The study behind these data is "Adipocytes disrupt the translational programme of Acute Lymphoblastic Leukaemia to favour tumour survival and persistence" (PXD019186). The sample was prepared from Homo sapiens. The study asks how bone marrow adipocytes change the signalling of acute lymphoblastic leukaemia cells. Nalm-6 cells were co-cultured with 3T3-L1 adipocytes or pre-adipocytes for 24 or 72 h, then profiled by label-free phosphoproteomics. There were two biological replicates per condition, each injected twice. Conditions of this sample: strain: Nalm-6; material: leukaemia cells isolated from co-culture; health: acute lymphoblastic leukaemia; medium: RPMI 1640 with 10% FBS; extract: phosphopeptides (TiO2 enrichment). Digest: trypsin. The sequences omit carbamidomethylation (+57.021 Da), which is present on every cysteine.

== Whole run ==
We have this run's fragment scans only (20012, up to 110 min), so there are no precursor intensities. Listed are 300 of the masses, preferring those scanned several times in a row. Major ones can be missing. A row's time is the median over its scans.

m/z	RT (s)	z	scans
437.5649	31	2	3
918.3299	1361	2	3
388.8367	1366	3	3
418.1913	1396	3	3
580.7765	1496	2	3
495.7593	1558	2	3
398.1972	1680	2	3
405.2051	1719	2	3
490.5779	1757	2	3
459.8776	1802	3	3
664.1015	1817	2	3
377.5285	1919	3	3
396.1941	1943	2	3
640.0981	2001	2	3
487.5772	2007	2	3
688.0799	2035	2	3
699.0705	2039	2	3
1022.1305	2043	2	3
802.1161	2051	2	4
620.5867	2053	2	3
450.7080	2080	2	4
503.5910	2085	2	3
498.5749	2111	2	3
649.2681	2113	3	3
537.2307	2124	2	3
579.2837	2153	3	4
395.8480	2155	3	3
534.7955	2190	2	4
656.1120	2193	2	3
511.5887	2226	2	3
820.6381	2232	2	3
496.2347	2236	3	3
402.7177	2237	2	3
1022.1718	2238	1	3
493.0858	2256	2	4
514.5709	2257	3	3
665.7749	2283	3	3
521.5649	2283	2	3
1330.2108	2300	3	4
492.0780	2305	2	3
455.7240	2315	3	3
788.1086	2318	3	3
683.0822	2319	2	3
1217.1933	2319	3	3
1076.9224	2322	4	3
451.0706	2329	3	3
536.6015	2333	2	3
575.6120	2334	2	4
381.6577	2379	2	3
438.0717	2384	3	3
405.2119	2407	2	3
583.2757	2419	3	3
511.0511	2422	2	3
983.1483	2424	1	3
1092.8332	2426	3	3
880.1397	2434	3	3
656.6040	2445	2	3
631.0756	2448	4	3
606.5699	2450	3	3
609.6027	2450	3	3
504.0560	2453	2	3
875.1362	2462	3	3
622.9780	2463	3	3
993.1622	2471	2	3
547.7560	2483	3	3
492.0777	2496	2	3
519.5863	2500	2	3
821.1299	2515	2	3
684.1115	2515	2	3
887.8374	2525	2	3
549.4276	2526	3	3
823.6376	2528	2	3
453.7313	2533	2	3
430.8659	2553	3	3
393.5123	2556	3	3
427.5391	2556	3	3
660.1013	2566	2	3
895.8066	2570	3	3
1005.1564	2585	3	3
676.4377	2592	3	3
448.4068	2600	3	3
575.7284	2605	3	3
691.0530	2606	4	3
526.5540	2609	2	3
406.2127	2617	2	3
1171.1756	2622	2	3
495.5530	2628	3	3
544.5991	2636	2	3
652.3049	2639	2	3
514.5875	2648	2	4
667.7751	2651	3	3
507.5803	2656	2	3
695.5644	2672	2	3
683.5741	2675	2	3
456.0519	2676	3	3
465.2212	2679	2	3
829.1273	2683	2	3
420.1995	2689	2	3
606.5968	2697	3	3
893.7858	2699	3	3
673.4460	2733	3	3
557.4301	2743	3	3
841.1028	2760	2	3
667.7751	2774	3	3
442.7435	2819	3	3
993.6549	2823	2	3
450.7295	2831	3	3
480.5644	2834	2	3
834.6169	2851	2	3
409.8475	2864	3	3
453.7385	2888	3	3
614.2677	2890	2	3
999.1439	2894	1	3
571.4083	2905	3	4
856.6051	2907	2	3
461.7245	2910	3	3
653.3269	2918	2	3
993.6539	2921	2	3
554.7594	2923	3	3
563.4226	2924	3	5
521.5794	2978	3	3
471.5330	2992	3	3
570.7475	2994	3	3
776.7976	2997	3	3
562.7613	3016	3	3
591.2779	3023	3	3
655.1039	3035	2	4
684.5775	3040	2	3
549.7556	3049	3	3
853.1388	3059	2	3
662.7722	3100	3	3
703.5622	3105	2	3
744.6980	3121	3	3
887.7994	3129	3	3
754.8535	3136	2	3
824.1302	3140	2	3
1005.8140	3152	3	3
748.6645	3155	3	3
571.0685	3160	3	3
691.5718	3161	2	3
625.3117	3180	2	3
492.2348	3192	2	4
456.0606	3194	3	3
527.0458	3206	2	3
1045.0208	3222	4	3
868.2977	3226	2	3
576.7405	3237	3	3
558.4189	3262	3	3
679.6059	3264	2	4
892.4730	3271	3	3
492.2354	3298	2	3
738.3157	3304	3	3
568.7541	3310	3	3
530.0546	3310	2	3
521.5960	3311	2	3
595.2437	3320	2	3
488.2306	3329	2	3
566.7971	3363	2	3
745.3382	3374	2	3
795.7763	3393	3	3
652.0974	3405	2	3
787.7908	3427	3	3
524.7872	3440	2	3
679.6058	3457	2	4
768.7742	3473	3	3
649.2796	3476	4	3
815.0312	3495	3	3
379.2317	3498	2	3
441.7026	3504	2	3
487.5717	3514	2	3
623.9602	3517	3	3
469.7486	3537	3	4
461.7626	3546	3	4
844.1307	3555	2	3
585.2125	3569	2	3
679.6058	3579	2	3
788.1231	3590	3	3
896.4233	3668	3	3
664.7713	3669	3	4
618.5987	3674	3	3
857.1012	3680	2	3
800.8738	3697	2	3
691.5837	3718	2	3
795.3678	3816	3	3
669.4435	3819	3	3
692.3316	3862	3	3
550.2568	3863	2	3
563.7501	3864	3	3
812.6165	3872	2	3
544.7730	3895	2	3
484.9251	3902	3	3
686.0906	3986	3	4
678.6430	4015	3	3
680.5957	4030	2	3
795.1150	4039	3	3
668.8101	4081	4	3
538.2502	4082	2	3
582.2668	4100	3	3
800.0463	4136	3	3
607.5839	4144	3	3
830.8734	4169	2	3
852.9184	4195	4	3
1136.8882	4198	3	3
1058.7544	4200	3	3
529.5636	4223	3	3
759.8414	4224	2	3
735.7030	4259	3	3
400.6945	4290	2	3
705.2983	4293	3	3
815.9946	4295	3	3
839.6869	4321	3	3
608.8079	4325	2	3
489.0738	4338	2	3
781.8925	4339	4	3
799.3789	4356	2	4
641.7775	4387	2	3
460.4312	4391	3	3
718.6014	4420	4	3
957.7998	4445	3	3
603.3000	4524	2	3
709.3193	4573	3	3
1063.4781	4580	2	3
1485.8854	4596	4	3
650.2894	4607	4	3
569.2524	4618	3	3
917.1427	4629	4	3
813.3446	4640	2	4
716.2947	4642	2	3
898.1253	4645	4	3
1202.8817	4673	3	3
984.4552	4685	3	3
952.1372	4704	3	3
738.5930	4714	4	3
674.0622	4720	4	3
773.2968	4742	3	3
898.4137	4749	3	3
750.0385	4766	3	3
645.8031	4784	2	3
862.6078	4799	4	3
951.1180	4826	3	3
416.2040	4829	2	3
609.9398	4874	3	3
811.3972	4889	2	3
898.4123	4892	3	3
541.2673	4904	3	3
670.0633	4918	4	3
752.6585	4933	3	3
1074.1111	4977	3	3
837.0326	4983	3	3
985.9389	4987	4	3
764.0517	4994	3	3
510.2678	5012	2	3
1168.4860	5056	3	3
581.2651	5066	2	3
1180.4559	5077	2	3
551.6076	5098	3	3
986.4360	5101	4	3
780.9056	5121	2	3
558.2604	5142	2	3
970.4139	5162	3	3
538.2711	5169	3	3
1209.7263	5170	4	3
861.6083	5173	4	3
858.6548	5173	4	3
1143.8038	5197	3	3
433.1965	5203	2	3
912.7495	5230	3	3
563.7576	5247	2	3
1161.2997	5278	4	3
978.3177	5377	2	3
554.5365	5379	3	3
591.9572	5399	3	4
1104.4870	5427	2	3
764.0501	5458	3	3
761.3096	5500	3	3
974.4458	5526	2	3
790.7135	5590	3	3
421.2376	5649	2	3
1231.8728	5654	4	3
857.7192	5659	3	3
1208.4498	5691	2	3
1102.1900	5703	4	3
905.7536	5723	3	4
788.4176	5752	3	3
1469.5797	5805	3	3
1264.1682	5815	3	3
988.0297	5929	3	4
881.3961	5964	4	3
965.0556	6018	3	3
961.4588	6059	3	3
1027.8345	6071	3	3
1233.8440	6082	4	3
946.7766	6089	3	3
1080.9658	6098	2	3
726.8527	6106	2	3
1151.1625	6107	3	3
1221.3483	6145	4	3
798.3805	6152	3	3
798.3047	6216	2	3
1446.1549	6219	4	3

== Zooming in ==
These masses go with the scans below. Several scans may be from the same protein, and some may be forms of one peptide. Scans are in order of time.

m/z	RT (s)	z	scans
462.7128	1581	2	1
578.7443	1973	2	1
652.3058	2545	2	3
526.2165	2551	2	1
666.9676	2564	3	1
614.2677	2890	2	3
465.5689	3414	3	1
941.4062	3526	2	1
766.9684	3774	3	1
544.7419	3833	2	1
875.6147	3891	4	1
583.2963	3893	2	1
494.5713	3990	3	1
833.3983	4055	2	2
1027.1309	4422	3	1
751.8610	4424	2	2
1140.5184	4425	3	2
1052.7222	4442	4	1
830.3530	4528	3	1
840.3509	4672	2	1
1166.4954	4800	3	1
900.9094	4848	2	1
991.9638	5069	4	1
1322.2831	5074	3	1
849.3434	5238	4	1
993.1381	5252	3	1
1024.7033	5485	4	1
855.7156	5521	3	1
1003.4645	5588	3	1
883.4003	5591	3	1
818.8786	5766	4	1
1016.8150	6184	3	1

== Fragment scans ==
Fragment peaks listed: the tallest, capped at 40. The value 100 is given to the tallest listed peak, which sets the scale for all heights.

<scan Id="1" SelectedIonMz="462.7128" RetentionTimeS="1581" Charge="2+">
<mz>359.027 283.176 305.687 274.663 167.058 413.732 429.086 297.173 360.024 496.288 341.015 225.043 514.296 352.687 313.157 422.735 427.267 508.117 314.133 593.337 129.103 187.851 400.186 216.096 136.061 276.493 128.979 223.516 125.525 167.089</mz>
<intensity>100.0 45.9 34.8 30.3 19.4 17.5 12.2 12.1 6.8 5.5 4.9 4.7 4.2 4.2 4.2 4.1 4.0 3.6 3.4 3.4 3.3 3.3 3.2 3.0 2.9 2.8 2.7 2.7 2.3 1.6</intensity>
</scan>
Matches:
* KAQVS(+79.97)PQS | 80%
* KAQVSPQS(+79.97) | 5%
These differ only in where the modification sits.
Source protein: Serine/arginine repetitive matrix protein 1 (SRRM1, Q8IYB3)
Labelled peaks (first sequence):
mz,ion
413.73,prec-H3PO4++
297.17,b6-H3PO4++
496.29,b5-H3PO4
427.27,b4
314.13,y3-NH3
593.34,b6-H3PO4
400.19,y4-H3PO4
216.10,y2-H2O

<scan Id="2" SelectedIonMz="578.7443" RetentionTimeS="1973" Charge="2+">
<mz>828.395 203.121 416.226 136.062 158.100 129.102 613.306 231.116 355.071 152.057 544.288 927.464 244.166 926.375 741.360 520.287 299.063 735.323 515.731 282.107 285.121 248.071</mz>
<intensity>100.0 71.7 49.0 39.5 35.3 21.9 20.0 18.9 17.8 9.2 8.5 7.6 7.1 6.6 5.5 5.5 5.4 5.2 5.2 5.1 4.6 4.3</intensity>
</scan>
Matches:
* MVSQS(+79.97)QPGSR | 95%
Source protein: CLIP-associating protein 2 (CLASP2, O75122)
Labelled peaks:
mz,ion
828.40,y8-H3PO4
203.12,a2
416.23,y4
613.31,y6-H3PO4
231.12,b2
544.29,y5
927.46,y9-H3PO4
926.38,y8
741.36,y7-H3PO4

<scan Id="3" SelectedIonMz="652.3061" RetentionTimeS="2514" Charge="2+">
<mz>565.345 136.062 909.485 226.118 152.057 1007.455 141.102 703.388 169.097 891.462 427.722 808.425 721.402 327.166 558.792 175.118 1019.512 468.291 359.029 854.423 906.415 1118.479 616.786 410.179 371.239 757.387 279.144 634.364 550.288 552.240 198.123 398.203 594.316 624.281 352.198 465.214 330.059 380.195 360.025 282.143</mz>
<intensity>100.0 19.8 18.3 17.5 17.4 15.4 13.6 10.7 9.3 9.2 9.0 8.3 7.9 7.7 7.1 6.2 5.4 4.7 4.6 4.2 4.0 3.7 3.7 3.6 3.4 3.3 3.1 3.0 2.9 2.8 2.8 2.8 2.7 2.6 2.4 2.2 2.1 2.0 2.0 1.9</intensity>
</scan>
Matches:
* APQTSSS(+79.97)PPPVR | 85%
* APQTSS(+79.97)SPPPVR | 10%
These differ only in where the modification sits.
Source protein: Serine/arginine repetitive matrix protein 1 (SRRM1, Q8IYB3)
Labelled peaks (first sequence):
mz,ion
565.35,y5
909.49,y9-H3PO4
226.12,internal-PQ
1007.46,y9
141.10,a2
169.10,b2
808.43,y8-H3PO4
721.40,y7-H3PO4
327.17,internal-PQT
175.12,y1
468.29,y4
906.42,y8
1118.48,y10-NH3
616.79,y11++
371.24,y3
279.14,b3-H2O
634.36,y6-H3PO4
198.12,internal-PQ-CO
398.20,b4
380.20,b4-H2O

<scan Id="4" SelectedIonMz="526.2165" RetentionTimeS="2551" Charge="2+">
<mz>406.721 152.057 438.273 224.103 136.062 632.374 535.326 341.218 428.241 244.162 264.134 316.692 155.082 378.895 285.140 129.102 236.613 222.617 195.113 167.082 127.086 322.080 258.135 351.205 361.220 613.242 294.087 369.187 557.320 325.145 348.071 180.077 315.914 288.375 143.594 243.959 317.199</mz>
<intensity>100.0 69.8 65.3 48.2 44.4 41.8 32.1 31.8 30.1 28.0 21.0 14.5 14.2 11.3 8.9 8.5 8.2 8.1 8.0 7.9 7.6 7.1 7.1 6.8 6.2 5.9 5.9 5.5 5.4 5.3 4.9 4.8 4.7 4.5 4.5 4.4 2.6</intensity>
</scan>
Matches:
* T(+79.97)AS(+79.97)PPPPPK | 99%
Source protein: Serine/arginine repetitive matrix protein 1 (SRRM1, Q8IYB3)
Labelled peaks:
mz,ion
438.27,y4
632.37,y6
535.33,y5
341.22,y3
244.16,y2
316.69,y6++
155.08,b2-H3PO4
129.10,y1-H2O
322.08,b3-H3PO4
351.21,y7-H3PO4++
613.24,b6-H3PO4

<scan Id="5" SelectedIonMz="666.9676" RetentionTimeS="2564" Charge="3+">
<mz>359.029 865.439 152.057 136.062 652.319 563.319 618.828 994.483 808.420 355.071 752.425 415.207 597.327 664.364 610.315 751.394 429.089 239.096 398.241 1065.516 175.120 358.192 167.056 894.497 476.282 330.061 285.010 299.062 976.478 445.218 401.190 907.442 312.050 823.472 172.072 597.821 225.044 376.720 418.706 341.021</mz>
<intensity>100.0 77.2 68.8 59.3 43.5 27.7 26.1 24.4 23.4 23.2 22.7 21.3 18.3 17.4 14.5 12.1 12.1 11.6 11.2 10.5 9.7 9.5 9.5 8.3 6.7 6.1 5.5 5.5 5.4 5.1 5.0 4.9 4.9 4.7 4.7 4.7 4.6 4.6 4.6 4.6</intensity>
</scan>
Matches:
* GNSRPGT(+79.97)PSAEGGSTSSTLR | 95%
Source protein: General transcription factor IIF subunit 1 (GTF2F1, P35269)
Labelled peaks:
mz,ion
865.44,y9
652.32,b7-H3PO4
563.32,y5
994.48,y10
808.42,y8
415.21,b4
664.36,y6
751.39,y7
1065.52,y11
175.12,y1
476.28,y4
976.48,y10-H2O
907.44,b10-H3PO4
172.07,b2
418.71,b9-H3PO4++

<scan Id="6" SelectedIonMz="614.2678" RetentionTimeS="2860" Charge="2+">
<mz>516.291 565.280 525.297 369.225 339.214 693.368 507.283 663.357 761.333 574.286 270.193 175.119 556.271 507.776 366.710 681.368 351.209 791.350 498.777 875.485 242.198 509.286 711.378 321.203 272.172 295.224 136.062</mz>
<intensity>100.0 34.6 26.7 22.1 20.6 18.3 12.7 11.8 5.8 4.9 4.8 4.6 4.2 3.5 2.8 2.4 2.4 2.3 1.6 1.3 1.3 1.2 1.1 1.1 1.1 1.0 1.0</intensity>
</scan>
Matches:
* RLS(+79.97)PSAS(+79.97)PPR | 95%
Source protein: Serine/arginine repetitive matrix protein 1 (SRRM1, Q8IYB3)
Labelled peaks:
mz,ion
565.28,prec-H3PO4++
369.23,y3
339.21,b3-H3PO4
693.37,y7-H3PO4
761.33,b7-H3PO4
270.19,b2
175.12,y1
791.35,y7
242.20,a2
509.29,y5-H3PO4
272.17,y2

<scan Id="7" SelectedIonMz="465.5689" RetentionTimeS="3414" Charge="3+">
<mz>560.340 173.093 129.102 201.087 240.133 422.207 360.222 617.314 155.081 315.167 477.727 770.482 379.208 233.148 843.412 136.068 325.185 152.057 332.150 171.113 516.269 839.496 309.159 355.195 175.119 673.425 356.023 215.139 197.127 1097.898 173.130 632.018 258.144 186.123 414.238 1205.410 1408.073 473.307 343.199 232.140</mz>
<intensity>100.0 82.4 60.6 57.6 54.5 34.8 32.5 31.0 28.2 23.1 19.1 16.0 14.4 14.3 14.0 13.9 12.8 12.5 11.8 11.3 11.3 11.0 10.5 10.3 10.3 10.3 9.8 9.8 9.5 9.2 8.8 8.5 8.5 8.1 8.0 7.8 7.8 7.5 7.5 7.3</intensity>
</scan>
Matches:
* AEEKS(+79.97)PISINVK | 99%
Source protein: Cyclin-L1 (CCNL1, Q9UK58)
Labelled peaks:
mz,ion
560.34,y5
173.09,a2
129.10,y1-H2O
201.09,b2
360.22,y3
315.17,internal-SIN
770.48,y7
839.50,y8-H3PO4
673.43,y6
473.31,y4
343.20,y3-NH3

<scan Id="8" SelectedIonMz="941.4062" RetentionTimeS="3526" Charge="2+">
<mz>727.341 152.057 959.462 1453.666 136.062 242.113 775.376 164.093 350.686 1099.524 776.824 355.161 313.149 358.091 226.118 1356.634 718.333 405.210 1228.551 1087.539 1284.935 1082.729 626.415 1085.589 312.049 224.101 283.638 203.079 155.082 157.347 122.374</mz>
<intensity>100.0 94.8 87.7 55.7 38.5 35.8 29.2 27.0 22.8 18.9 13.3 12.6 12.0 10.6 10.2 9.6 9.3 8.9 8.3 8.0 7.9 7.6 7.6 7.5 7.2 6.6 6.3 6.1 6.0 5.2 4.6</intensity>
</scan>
Matches:
* ASTAPGAEAS(+79.97)PSPCITER | 90%
Source protein: ADP-ribosylation factor-like protein 6-interacting protein 4 (ARL6IP4, Q66PJ3)
Labelled peaks:
mz,ion
727.34,y14-H3PO4++
959.46,y8
1453.67,y14-H3PO4
242.11,b3-H2O
775.38,y6
1099.52,y10-H3PO4
355.16,internal-PGAE
313.15,b4-H2O
226.12,internal-APG
1356.63,y13-H3PO4
405.21,y3
1228.55,y11-H3PO4
155.08,internal-PG

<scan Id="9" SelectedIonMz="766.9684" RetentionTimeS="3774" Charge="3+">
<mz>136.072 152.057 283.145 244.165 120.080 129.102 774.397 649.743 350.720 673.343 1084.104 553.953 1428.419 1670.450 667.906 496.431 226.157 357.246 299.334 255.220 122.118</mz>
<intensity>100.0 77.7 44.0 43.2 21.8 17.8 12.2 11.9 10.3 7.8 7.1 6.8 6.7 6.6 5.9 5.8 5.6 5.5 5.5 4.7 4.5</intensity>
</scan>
Matches:
* YFDNKDDDS(+79.97)DTETSNDLPK | 65%
* YFDNKDDDSDT(+79.97)ETSNDLPK | 20%
These differ only in where the modification sits.
Source protein: Zinc finger protein 639 (ZNF639, Q9UID6)
Labelled peaks (first sequence):
mz,ion
283.15,a2
244.17,y2
120.08,imm. F
129.10,y1-H2O
774.40,y7
649.74,b11-H3PO4++
673.34,y6
226.16,y2-H2O
357.25,y3

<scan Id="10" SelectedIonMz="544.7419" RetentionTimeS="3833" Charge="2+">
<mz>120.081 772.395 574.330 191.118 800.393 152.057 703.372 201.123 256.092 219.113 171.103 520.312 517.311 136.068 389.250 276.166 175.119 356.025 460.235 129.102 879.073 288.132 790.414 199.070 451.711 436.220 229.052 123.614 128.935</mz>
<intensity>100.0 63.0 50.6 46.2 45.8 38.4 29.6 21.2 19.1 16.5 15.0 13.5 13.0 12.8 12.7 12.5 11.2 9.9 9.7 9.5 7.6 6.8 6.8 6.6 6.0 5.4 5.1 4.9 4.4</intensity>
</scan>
Matches:
* AFS(+79.97)EGQITR | 99%
Source protein: Cell division cycle-associated 7-like protein (CDCA7L, Q96GN5)
Labelled peaks:
mz,ion
120.08,imm. F
772.40,y7-H3PO4
574.33,y5
191.12,a2
703.37,y6
219.11,b2
517.31,y4
389.25,y3
276.17,y2
175.12,y1
460.24,y8-H3PO4++
288.13,b3-H3PO4

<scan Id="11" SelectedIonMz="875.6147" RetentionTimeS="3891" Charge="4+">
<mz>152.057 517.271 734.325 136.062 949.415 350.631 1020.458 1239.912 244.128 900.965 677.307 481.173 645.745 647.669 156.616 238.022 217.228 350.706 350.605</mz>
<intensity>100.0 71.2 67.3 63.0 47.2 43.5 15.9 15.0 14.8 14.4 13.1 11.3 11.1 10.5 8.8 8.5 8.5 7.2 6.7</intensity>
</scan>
Matches:
* LQGTSSHSADT(+79.97)PEASLDSGEGPSGMASQGCPSASR | 15%
* LQGTSSHS(+79.97)ADTPEASLDSGEGPSGMASQGCPSASR | 10%
* LQGTS(+79.97)SHSADTPEASLDSGEGPSGMASQGCPSASR | 10%
* LQGTSS(+79.97)HSADTPEASLDSGEGPSGMASQGCPSASR | 10%
These differ only in where the modification sits.
Source protein: Death domain-associated protein 6 (DAXX, Q9UER7), if the peptide is right
Labelled peaks (first sequence):
mz,ion
517.27,y5
734.33,y7
949.42,y9
1020.46,y10
677.31,y6

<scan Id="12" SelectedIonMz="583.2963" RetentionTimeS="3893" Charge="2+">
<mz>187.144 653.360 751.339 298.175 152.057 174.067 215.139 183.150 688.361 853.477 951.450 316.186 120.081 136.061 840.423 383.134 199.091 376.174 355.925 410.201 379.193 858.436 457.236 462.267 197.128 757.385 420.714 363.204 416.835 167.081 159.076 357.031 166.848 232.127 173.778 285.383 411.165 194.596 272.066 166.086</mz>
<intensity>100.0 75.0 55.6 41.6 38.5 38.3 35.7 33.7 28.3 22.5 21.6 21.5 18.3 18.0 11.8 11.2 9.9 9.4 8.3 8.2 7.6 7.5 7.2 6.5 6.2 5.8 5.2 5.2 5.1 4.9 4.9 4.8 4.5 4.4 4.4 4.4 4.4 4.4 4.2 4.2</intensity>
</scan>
Matches:
* TITVPVSGS(+79.97)PK | 90%
* TITVPVS(+79.97)GSPK | 10%
These differ only in where the modification sits.
Source protein: BRCA2-interacting transcriptional repressor EMSY (EMSY, Q7Z589)
Labelled peaks (first sequence):
mz,ion
187.14,a2
653.36,y7-H3PO4
751.34,y7
298.18,b3-H2O
215.14,b2
853.48,y9-H3PO4
951.45,y9
316.19,b3
376.17,y7++
457.24,y5-H3PO4
197.13,b2-H2O
411.17,y3

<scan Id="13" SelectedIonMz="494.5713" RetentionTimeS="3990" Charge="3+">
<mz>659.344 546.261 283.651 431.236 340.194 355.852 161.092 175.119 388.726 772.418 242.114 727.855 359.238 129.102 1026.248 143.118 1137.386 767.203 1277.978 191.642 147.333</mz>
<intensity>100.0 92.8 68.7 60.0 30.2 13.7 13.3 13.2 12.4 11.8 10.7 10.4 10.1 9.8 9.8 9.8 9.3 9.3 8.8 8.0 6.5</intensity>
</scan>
Matches:
* TSAVSS(+79.97)PLLDQQR | 40%
* TS(+79.97)AVSSPLLDQQR | 25%
* TSAVS(+79.97)SPLLDQQR | 15%
* T(+79.97)SAVSSPLLDQQR | 10%
These differ only in where the modification sits.
Source protein: Zinc finger CCCH domain-containing protein 13 (ZC3H13, Q5T200)
Labelled peaks (first sequence):
mz,ion
659.34,y5
546.26,y4
431.24,y3
161.09,a2
175.12,y1
772.42,y6
242.11,b3-H2O

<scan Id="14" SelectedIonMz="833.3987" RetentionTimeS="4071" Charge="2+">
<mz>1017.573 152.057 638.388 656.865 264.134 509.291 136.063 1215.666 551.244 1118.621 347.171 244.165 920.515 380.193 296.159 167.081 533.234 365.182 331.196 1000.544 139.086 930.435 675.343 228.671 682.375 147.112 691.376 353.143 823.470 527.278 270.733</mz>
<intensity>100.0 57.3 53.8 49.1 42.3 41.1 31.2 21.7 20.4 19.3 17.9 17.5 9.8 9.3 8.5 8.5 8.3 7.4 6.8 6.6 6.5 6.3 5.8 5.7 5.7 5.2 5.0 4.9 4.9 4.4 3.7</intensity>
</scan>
Matches:
* GES(+79.97)PPTPPGQPPISPK | 99%
Source protein: Phosphatidylinositol 3,4,5-trisphosphate 5-phosphatase 1 (INPP5D, Q92835)
Labelled peaks:
mz,ion
1017.57,y10
638.39,y6
656.87,y13++
509.29,y10++
1215.67,y12
551.24,b6-H3PO4
1118.62,y11
244.17,y2
920.52,y9
380.19,internal-PPGQ
296.16,internal-PPT
331.20,y3
1000.54,y10-NH3
930.44,b10-H3PO4
147.11,y1
691.38,y14-H3PO4++
353.14,b4-H3PO4
823.47,y8

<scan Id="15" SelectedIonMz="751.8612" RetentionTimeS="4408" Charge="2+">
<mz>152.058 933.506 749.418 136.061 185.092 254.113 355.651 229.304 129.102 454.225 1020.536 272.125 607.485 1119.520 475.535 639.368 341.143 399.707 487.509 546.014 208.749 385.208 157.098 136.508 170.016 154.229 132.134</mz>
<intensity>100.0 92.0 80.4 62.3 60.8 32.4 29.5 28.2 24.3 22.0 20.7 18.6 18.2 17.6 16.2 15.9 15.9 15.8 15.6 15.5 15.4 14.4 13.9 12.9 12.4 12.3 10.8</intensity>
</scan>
Matches:
* SPSLSPSPPS(+79.97)PLEK | 85%
Source protein: Microtubule-associated protein 1B (MAP1B, P46821)
Labelled peaks:
mz,ion
933.51,y9-H3PO4
749.42,y7-H3PO4
185.09,b2
254.11,b3-H2O
129.10,y1-H2O
454.23,b5-H2O
1020.54,y10-H3PO4
272.13,b3
385.21,b4
157.10,a2

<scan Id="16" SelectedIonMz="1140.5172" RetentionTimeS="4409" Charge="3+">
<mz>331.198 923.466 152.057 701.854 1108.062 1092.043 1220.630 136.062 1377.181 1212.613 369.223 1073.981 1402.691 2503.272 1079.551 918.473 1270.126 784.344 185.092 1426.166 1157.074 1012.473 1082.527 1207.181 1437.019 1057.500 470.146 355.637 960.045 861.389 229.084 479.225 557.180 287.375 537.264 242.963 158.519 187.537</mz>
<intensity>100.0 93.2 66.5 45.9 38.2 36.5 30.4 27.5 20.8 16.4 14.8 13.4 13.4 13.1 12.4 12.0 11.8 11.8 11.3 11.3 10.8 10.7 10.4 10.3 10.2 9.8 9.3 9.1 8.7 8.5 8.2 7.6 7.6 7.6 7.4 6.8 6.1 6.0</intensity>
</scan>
Matches:
* GTEPSPGGTPQPS(+79.97)RPVS(+79.97)PAGPPEGVPEEAQPPR | 40%
* GTEPS(+79.97)PGGTPQPSRPVS(+79.97)PAGPPEGVPEEAQPPR | 15%
* GTEPSPGGT(+79.97)PQPSRPVS(+79.97)PAGPPEGVPEEAQPPR | 15%
* GTEPS(+79.97)PGGT(+79.97)PQPSRPVSPAGPPEGVPEEAQPPR | 5%
These differ only in where the modification sits.
Source protein: B-cell CLL/lymphoma 7 protein family member C (BCL7C, Q8WUZ0), if the peptide is right
Labelled peaks (first sequence):
mz,ion
923.47,y8
701.85,y13++
1377.18,y27-H3PO4++
369.22,y3
1402.69,y13
1079.55,y10
784.34,b9
1426.17,y27++
1157.07,y22-H3PO4++
1057.50,b22-H3PO4++

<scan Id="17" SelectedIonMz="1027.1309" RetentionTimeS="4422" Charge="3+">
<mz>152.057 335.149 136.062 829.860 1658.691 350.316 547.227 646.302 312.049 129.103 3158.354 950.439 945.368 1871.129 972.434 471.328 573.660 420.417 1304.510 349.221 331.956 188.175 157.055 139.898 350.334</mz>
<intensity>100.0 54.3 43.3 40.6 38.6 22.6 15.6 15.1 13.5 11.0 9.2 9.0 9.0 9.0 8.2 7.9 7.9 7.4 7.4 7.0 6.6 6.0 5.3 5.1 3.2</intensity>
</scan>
Matches:
* LTHS(+79.97)LSTSDITAIPEKENEGNDVPDCR picked at isotope +1 | 20%
* LTHSLS(+79.97)TSDITAIPEKENEGNDVPDCR picked at isotope +1 | 15%
* LTHSLSTS(+79.97)DITAIPEKENEGNDVPDCR picked at isotope +1 | 10%
* LT(+79.97)HSLSTSDITAIPEKENEGNDVPDCR picked at isotope +1 | 10%
These differ only in where the modification sits.
Source protein: Protein Mdm4 (MDM4, O15151), if the peptide is right
Labelled peaks (first sequence):
mz,ion
335.15,y2
829.86,y14++
1658.69,y14
547.23,y4
646.30,y5
972.43,y17++
1304.51,y11

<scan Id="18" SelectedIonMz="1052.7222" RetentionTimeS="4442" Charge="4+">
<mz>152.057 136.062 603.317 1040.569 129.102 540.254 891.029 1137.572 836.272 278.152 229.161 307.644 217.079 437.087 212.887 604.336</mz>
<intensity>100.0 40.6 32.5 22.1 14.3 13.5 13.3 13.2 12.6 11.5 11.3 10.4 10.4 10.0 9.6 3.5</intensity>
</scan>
Matches:
* DEKPIKTEVPGS(+79.97)PAGTEGNCQEATGPSTVDTQNEPLDMK | 30%
* DEKPIKTEVPGSPAGTEGNCQEATGPS(+79.97)TVDTQNEPLDMK | 5%
* DEKPIKTEVPGSPAGTEGNCQEATGPSTVDT(+79.97)QNEPLDMK | 5%
* DEKPIKTEVPGSPAGTEGNCQEATGPST(+79.97)VDTQNEPLDMK | 5%
These differ only in where the modification sits.
Source protein: Leucine-rich repeat flightless-interacting protein 1 (LRRFIP1, Q32MZ4), if the peptide is right
Labelled peaks (first sequence):
mz,ion
603.32,y5
1040.57,b9
129.10,y1-H2O
278.15,y2
217.08,a2

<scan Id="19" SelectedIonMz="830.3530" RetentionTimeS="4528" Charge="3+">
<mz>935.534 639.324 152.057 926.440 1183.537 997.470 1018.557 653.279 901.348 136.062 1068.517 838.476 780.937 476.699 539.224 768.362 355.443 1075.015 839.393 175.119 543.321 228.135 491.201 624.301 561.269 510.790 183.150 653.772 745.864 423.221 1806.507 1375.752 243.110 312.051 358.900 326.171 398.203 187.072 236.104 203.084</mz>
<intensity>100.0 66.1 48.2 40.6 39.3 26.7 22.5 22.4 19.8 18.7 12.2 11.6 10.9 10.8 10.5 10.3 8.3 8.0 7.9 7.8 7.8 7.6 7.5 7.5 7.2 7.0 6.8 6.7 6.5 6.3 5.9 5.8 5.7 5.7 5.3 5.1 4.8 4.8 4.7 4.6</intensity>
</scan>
Matches:
* TATCHSSSS(+79.97)PPIDAASAEPYGFR | 35%
* T(+79.97)ATCHSSSSPPIDAASAEPYGFR | 15%
* TATCHS(+79.97)SSSPPIDAASAEPYGFR | 10%
* TATCHSSS(+79.97)SPPIDAASAEPYGFR | 10%
These differ only in where the modification sits.
Source protein: Microtubule-associated protein 1B (MAP1B, P46821), if the peptide is right
Labelled peaks (first sequence):
mz,ion
639.32,y5
926.44,y8
1183.54,y11
997.47,y9
901.35,b9-H3PO4
1068.52,y10
768.36,y6
839.39,y7
175.12,y1
653.77,b12++
745.86,y14++
423.22,internal-PPID
326.17,internal-PID

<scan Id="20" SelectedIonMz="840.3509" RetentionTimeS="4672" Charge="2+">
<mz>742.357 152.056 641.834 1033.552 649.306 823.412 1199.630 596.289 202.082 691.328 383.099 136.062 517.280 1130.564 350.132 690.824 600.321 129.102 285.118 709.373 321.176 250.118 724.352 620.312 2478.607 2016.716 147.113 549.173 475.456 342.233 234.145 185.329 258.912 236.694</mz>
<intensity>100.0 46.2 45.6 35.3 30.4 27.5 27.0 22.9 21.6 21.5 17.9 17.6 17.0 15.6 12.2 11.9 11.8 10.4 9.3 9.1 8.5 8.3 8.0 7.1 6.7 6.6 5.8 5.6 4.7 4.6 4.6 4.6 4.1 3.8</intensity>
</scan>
Matches:
* SNT(+79.97)PS(+79.97)PLNLSSTSSK | 99%
Source protein: Zinc finger E-box-binding homeobox 2 (ZEB2, O60315)
Labelled peaks:
mz,ion
1033.55,y10
649.31,y12++
823.41,y8
1199.63,y12-H3PO4
596.29,y6
202.08,b2
383.10,b3
517.28,y10++
690.82,y13-H3PO4++
600.32,y12-H3PO4++
129.10,y1-H2O
285.12,b3-H3PO4
709.37,y7
321.18,y3
147.11,y1
549.17,b5-H3PO4
234.15,y2

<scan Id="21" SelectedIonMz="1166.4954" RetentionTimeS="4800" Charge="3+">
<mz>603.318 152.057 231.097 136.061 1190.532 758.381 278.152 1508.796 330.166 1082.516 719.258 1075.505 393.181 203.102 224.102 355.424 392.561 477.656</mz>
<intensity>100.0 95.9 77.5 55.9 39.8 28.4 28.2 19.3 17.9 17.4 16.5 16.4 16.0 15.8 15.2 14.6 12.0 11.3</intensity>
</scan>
Matches:
* TEVPGS(+79.97)PAGTEGNCQEATGPSTVDTQNEPLDMK | 35%
* TEVPGSPAGTEGNCQEATGPS(+79.97)TVDTQNEPLDMK | 10%
* TEVPGSPAGTEGNCQEAT(+79.97)GPSTVDTQNEPLDMK | 5%
These differ only in where the modification sits.
Source protein: Leucine-rich repeat flightless-interacting protein 1 (LRRFIP1, Q32MZ4), if the peptide is right
Labelled peaks (first sequence):
mz,ion
603.32,y5
231.10,b2
1190.53,y10
278.15,y2
330.17,b3
1075.51,y9
393.18,y3
203.10,a2

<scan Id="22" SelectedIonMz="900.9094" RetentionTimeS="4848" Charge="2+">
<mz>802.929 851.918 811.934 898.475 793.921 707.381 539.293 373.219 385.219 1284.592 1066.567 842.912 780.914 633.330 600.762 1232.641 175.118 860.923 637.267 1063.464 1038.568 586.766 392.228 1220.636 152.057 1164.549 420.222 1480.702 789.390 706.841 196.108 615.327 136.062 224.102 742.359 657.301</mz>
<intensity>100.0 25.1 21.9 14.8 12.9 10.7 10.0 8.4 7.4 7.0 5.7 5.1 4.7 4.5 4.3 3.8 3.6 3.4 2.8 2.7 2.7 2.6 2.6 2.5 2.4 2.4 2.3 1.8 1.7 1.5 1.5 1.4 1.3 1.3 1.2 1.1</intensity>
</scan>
Matches:
* RIDFTPVS(+79.97)PAPS(+79.97)PTR | 85%
Source protein: PABIR family member 2 (PABIR2, Q7Z309)
Labelled peaks:
mz,ion
851.92,prec-H3PO4++
898.48,b8-H3PO4
707.38,y7-H3PO4
539.29,y5-H3PO4
373.22,y3
385.22,b3
1066.57,b10-H3PO4
633.33,b5
175.12,y1
637.27,y5
1164.55,b10
615.33,b5-H2O

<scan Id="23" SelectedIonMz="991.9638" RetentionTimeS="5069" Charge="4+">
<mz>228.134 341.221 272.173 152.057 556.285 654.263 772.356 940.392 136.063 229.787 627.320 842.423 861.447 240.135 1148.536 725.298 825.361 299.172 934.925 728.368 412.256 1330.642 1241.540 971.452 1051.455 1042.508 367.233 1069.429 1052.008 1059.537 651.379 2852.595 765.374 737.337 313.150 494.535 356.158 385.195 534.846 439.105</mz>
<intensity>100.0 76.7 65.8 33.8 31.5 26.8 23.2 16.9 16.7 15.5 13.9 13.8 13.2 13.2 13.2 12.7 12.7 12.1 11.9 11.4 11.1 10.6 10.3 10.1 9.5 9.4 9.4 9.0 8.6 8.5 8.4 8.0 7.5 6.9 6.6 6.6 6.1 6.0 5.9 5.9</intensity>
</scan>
Matches:
* LNLAPAATTSNEPSGNNPPTHLSLDPTNAENTASQS(+79.97)PR | 85%
* LNLAPAATTSNEPSGNNPPTHLSLDPTNAENTAS(+79.97)QSPR | 5%
These differ only in where the modification sits.
Source protein: Death domain-associated protein 6 (DAXX, Q9UER7)
Labelled peaks (first sequence):
mz,ion
228.13,b2
341.22,b3
272.17,y2
556.29,y5-H3PO4
654.26,y5
940.39,y8
627.32,y6-H3PO4
842.42,y8-H3PO4
240.14,internal-APA
725.30,y6
299.17,internal-NLA
728.37,y7-H3PO4
412.26,b4
971.45,y9-H3PO4
1051.46,y19-NH3++
1042.51,y10-H3PO4
1069.43,y9
651.38,b7
313.15,internal-PTN
356.16,internal-PSGN

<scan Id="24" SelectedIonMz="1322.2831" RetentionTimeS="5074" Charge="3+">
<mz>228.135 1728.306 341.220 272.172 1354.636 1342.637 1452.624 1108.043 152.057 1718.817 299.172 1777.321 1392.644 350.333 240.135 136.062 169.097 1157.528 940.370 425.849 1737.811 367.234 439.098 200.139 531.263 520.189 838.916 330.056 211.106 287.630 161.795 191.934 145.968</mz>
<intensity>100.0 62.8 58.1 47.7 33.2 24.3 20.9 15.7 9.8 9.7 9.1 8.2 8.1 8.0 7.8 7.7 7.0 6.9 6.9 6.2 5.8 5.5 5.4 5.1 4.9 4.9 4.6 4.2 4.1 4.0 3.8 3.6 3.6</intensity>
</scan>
The same neutral mass as scan 23, at another charge and at about the same time. Shared peaks include scan 23's b2, b3 and y2.
Matches:
* LNLAPAATTSNEPSGNNPPTHLSLDPTNAENTASQS(+79.97)PR | 50%
* LNLAPAATTSNEPSGNNPPTHLSLDPTNAENTAS(+79.97)QSPR | 5%
These differ only in where the modification sits.
Source protein: Death domain-associated protein 6 (DAXX, Q9UER7), if the peptide is right
Labelled peaks (first sequence):
mz,ion
228.14,b2
1728.31,y34-H3PO4++
341.22,b3
272.17,y2
1354.64,y13-H3PO4
1342.64,y26-H3PO4++
1452.62,y13
1108.04,y21-H3PO4++
299.17,internal-NLA
1777.32,y34++
240.14,internal-APA
169.10,internal-AP
940.37,y8
200.14,a2
211.11,b2-NH3

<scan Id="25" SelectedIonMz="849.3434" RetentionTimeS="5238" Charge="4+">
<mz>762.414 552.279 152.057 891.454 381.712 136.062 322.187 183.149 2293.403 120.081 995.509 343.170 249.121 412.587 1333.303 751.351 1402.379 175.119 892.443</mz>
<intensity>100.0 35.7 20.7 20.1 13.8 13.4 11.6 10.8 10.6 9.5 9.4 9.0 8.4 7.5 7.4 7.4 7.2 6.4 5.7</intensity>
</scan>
Matches:
* FEEES(+79.97)KEPVADEEEEDSDDDVEPITEFR | 35%
* FEEESKEPVADEEEEDS(+79.97)DDDVEPITEFR | 25%
These differ only in where the modification sits.
Source protein: Methylosome subunit pICln (CLNS1A, P54105), if the peptide is right
Labelled peaks (first sequence):
mz,ion
762.41,y6
552.28,y4
891.45,y7
381.71,y6++
322.19,y2
120.08,imm. F
249.12,a2
175.12,y1

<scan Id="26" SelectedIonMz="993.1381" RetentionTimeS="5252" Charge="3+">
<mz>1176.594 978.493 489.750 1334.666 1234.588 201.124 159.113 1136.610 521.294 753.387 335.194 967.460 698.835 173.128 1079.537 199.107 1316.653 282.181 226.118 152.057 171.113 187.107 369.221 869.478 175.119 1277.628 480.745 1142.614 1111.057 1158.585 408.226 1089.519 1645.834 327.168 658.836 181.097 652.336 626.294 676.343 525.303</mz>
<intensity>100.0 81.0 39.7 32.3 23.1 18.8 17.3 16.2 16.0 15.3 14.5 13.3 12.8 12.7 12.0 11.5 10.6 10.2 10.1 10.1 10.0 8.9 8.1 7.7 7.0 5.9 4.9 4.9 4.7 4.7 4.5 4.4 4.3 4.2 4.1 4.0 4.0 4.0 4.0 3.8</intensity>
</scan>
Matches:
* LSVGS(+79.97)VTSRPST(+79.97)PTLGTPTPQTMSVSTK | 25%
* LSVGSVTS(+79.97)RPST(+79.97)PTLGTPTPQTMSVSTK | 15%
* LSVGS(+79.97)VTSRPS(+79.97)TPTLGTPTPQTMSVSTK | 15%
* LSVGSVT(+79.97)SRPST(+79.97)PTLGTPTPQTMSVSTK | 10%
These differ only in where the modification sits.
Source protein: Transcription initiation factor TFIID subunit 9 (TAF9, Q16594), if the peptide is right
Labelled peaks (first sequence):
mz,ion
1176.59,y11
978.49,y9
489.75,y9++
1334.67,y13
1234.59,b12-H3PO4
201.12,b2
159.11,internal-SV-CO
521.29,y5
753.39,y7
335.19,y3
967.46,b9
173.13,a2
1079.54,y10
199.11,internal-PT
1316.65,y13-H2O
282.18,b3-H2O
226.12,internal-PQ
171.11,internal-LG
187.11,internal-SV
869.48,b9-H3PO4
1277.63,y12
480.75,y9-H2O++
1158.59,y11-H2O
1645.83,y16
327.17,internal-TPQ
658.84,y13-H2O++
181.10,internal-PT-H2O
652.34,y6
525.30,b6-H3PO4

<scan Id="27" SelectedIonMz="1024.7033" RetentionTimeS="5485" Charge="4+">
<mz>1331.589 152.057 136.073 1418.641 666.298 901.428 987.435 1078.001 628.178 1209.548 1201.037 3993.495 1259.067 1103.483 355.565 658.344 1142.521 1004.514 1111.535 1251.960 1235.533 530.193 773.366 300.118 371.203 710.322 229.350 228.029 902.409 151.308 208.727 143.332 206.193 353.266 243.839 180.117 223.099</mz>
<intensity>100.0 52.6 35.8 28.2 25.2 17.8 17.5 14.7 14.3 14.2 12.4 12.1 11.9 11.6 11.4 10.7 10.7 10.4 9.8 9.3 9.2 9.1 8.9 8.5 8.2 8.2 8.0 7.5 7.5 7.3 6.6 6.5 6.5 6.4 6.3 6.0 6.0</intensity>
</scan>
Matches:
* (-17.03)-QS(+79.97)PDHPTVGAGVLHITENGPTEVDYSPSDMQDSSLSHK | 60%
Source protein: Microtubule-associated protein 1B (MAP1B, P46821), if the peptide is right
Labelled peaks:
mz,ion
1331.59,y12
136.07,imm. Y
1418.64,y13
666.30,y12++
901.43,y8
987.44,b19++
628.18,b5
658.34,y6
1142.52,b22-NH3++
1111.54,b12-H3PO4
530.19,b5-H3PO4
773.37,y7
300.12,internal-PSD
371.20,y3

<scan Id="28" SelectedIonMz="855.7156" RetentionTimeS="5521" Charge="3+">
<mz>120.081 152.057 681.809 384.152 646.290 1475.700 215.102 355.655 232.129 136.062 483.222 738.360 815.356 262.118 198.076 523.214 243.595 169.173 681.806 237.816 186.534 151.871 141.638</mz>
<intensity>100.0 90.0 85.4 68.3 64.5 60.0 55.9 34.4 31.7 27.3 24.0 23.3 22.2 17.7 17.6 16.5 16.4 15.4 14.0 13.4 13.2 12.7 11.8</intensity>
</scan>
Matches: unknown

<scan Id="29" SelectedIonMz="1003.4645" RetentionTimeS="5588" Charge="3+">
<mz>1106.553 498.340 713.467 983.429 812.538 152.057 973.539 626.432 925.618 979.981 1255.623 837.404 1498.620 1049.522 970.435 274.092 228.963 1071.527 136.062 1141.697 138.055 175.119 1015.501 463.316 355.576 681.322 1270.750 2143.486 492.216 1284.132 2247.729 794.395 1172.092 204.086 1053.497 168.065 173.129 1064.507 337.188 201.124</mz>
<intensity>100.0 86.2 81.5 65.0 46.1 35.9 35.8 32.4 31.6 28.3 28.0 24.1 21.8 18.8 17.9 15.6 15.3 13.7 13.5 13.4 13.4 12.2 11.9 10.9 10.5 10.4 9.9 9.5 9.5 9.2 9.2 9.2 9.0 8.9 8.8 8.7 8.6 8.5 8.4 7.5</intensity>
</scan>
Matches:
* LSGSGPAELS(+79.97)AGEDEEEESELVSKPLLR | 65%
* LSGS(+79.97)GPAELSAGEDEEEESELVSKPLLR | 20%
These differ only in where the modification sits.
Source protein: Rho GTPase-activating protein 9 (ARHGAP9, Q9BRR9)
Labelled peaks (first sequence):
mz,ion
1106.55,y20-H3PO4++
498.34,y4
713.47,y6
812.54,y7
626.43,y5
925.62,y8
979.98,y17++
1141.70,y10
175.12,y1
1015.50,y18++
463.32,y8++
681.32,b8-H2O
1270.75,y11
794.40,b9-H2O
173.13,a2
201.12,b2

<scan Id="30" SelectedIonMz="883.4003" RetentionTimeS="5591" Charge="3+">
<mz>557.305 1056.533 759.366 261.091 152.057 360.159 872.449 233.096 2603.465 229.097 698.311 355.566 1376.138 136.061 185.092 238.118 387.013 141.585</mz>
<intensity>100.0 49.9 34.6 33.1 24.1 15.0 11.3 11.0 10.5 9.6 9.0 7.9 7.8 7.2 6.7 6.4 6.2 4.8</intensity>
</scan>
Matches:
* MEVLSPAS(+79.97)PGGLSDGNPSLSDPSTPR | 25%
* MEVLS(+79.97)PASPGGLSDGNPSLSDPSTPR | 25%
* MEVLSPASPGGLS(+79.97)DGNPSLSDPSTPR | 5%
These differ only in where the modification sits.
Source protein: Myb/SANT-like DNA-binding domain-containing protein 2 (MSANTD2, Q6P1R3), if the peptide is right
Labelled peaks (first sequence):
mz,ion
557.31,y5
1056.53,y10
759.37,y7
261.09,b2
360.16,b3
872.45,y8
233.10,a2
185.09,internal-SP

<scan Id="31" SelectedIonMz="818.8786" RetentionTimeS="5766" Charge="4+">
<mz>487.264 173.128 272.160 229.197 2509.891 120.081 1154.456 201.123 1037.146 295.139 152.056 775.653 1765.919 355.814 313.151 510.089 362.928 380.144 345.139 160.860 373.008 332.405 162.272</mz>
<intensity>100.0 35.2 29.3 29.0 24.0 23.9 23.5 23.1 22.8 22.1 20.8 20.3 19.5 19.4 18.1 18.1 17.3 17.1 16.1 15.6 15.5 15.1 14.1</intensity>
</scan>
Matches:
* TVAISDAAQLPHDYCTT(+79.97)PGGTLFSTTPGGTR | 15%
* TVAISDAAQLPHDY(+79.97)CTTPGGTLFSTTPGGTR | 10%
* TVAISDAAQLPHDYCTTPGGTLFSTT(+79.97)PGGTR | 10%
* TVAISDAAQLPHDYCTTPGGTLFS(+79.97)TTPGGTR | 5%
These differ only in where the modification sits.
Source protein: Eukaryotic translation initiation factor 4E-binding protein 2 (EIF4EBP2, Q13542), if the peptide is right
Labelled peaks (first sequence):
mz,ion
487.26,y5
173.13,a2
272.16,b3
120.08,imm. F
201.12,b2
313.15,internal-PGGT
345.14,internal-SDAA

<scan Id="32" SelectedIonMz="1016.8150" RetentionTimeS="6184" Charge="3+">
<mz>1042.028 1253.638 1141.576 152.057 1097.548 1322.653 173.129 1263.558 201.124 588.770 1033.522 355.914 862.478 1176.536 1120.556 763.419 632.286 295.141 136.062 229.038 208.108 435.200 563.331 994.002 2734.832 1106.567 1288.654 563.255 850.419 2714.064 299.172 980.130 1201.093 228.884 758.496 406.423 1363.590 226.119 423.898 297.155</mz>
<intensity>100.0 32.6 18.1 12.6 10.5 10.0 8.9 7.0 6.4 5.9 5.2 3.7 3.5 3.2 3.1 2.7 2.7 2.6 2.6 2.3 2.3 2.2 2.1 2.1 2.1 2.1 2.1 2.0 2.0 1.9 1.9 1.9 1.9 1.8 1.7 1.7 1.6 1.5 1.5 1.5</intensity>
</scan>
Matches:
* SLSSS(+79.97)PQAQPPRPAELSDEEVAELFQR | 80%
* SLSS(+79.97)SPQAQPPRPAELSDEEVAELFQR | 5%
* SLS(+79.97)SSPQAQPPRPAELSDEEVAELFQR | 5%
These differ only in where the modification sits.
Source protein: GRIP1-associated protein 1 (GRIPAP1, Q4V328)
Labelled peaks (first sequence):
mz,ion
1042.03,y18++
1141.58,y20++
1097.55,y19-NH3++
173.13,a2
201.12,b2
1033.52,y18-NH3++
862.48,y7
1120.56,y9
763.42,y6
563.33,y4
1288.65,y23-H3PO4++
226.12,internal-PQ
297.16,internal-PQA

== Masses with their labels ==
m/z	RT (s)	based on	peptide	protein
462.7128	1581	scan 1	KAQVS(+79.97)PQS (site uncertain)	SRRM1
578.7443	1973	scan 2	MVSQS(+79.97)QPGSR	CLASP2
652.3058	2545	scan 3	APQTSSS(+79.97)PPPVR (site uncertain)	SRRM1
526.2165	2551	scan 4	T(+79.97)AS(+79.97)PPPPPK	SRRM1
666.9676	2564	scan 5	GNSRPGT(+79.97)PSAEGGSTSSTLR	GTF2F1
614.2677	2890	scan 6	RLS(+79.97)PSAS(+79.97)PPR	SRRM1
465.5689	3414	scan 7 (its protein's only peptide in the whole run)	AEEKS(+79.97)PISINVK	CCNL1 (rests on one peptide)
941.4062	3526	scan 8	ASTAPGAEAS(+79.97)PSPCITER	ARL6IP4
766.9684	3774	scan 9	YFDNKDDDS(+79.97)DTETSNDLPK (site uncertain)	ZNF639
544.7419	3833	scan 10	AFS(+79.97)EGQITR	CDCA7L
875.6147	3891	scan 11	LQGTSSHSADT(+79.97)PEASLDSGEGPSGMASQGCPSASR (only a guess)	DAXX, if the peptide is right
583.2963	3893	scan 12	TITVPVSGS(+79.97)PK (site uncertain)	EMSY
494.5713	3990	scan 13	TSAVSS(+79.97)PLLDQQR (site uncertain)	ZC3H13
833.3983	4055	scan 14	GES(+79.97)PPTPPGQPPISPK	INPP5D
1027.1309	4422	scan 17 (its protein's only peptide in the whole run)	LTHS(+79.97)LSTSDITAIPEKENEGNDVPDCR picked at isotope +1 (only a guess)	MDM4, if the peptide is right (rests on one peptide)
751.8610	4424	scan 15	SPSLSPSPPS(+79.97)PLEK	MAP1B
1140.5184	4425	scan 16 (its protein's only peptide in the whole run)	GTEPSPGGTPQPS(+79.97)RPVS(+79.97)PAGPPEGVPEEAQPPR (only a guess)	BCL7C, if the peptide is right (rests on one peptide)
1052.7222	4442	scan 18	DEKPIKTEVPGS(+79.97)PAGTEGNCQEATGPSTVDTQNEPLDMK (only a guess)	LRRFIP1, if the peptide is right
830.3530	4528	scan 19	TATCHSSSS(+79.97)PPIDAASAEPYGFR (only a guess)	MAP1B, if the peptide is right
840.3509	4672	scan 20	SNT(+79.97)PS(+79.97)PLNLSSTSSK	ZEB2
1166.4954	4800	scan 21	TEVPGS(+79.97)PAGTEGNCQEATGPSTVDTQNEPLDMK (only a guess)	LRRFIP1, if the peptide is right
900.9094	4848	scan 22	RIDFTPVS(+79.97)PAPS(+79.97)PTR	PABIR2
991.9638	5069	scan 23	LNLAPAATTSNEPSGNNPPTHLSLDPTNAENTASQS(+79.97)PR (site uncertain)	DAXX
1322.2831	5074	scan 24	LNLAPAATTSNEPSGNNPPTHLSLDPTNAENTASQS(+79.97)PR (uncertain)	DAXX, if the peptide is right
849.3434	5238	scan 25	FEEES(+79.97)KEPVADEEEEDSDDDVEPITEFR (only a guess)	CLNS1A, if the peptide is right
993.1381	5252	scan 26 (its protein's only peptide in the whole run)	LSVGS(+79.97)VTSRPST(+79.97)PTLGTPTPQTMSVSTK (only a guess)	TAF9, if the peptide is right (rests on one peptide)
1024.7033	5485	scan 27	(-17.03)-QS(+79.97)PDHPTVGAGVLHITENGPTEVDYSPSDMQDSSLSHK (uncertain)	MAP1B, if the peptide is right
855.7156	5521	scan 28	no label	-
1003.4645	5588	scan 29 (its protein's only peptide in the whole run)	LSGSGPAELS(+79.97)AGEDEEEESELVSKPLLR (site uncertain)	ARHGAP9 (rests on one peptide)
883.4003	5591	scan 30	MEVLSPAS(+79.97)PGGLSDGNPSLSDPSTPR (only a guess)	MSANTD2, if the peptide is right
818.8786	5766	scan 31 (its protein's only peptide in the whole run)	TVAISDAAQLPHDYCTT(+79.97)PGGTLFSTTPGGTR (only a guess)	EIF4EBP2, if the peptide is right (rests on one peptide)
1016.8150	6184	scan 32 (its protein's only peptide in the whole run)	SLSSS(+79.97)PQAQPPRPAELSDEEVAELFQR (site uncertain)	GRIPAP1 (rests on one peptide)

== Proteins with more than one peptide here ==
- Scans 1, 3, 4 and 6: 4 peptides of Serine/arginine repetitive matrix protein 1 (SRRM1, Q8IYB3). These scans cover residues 387-396, 614-622, 690-701 and 897-904 of its 904 residues.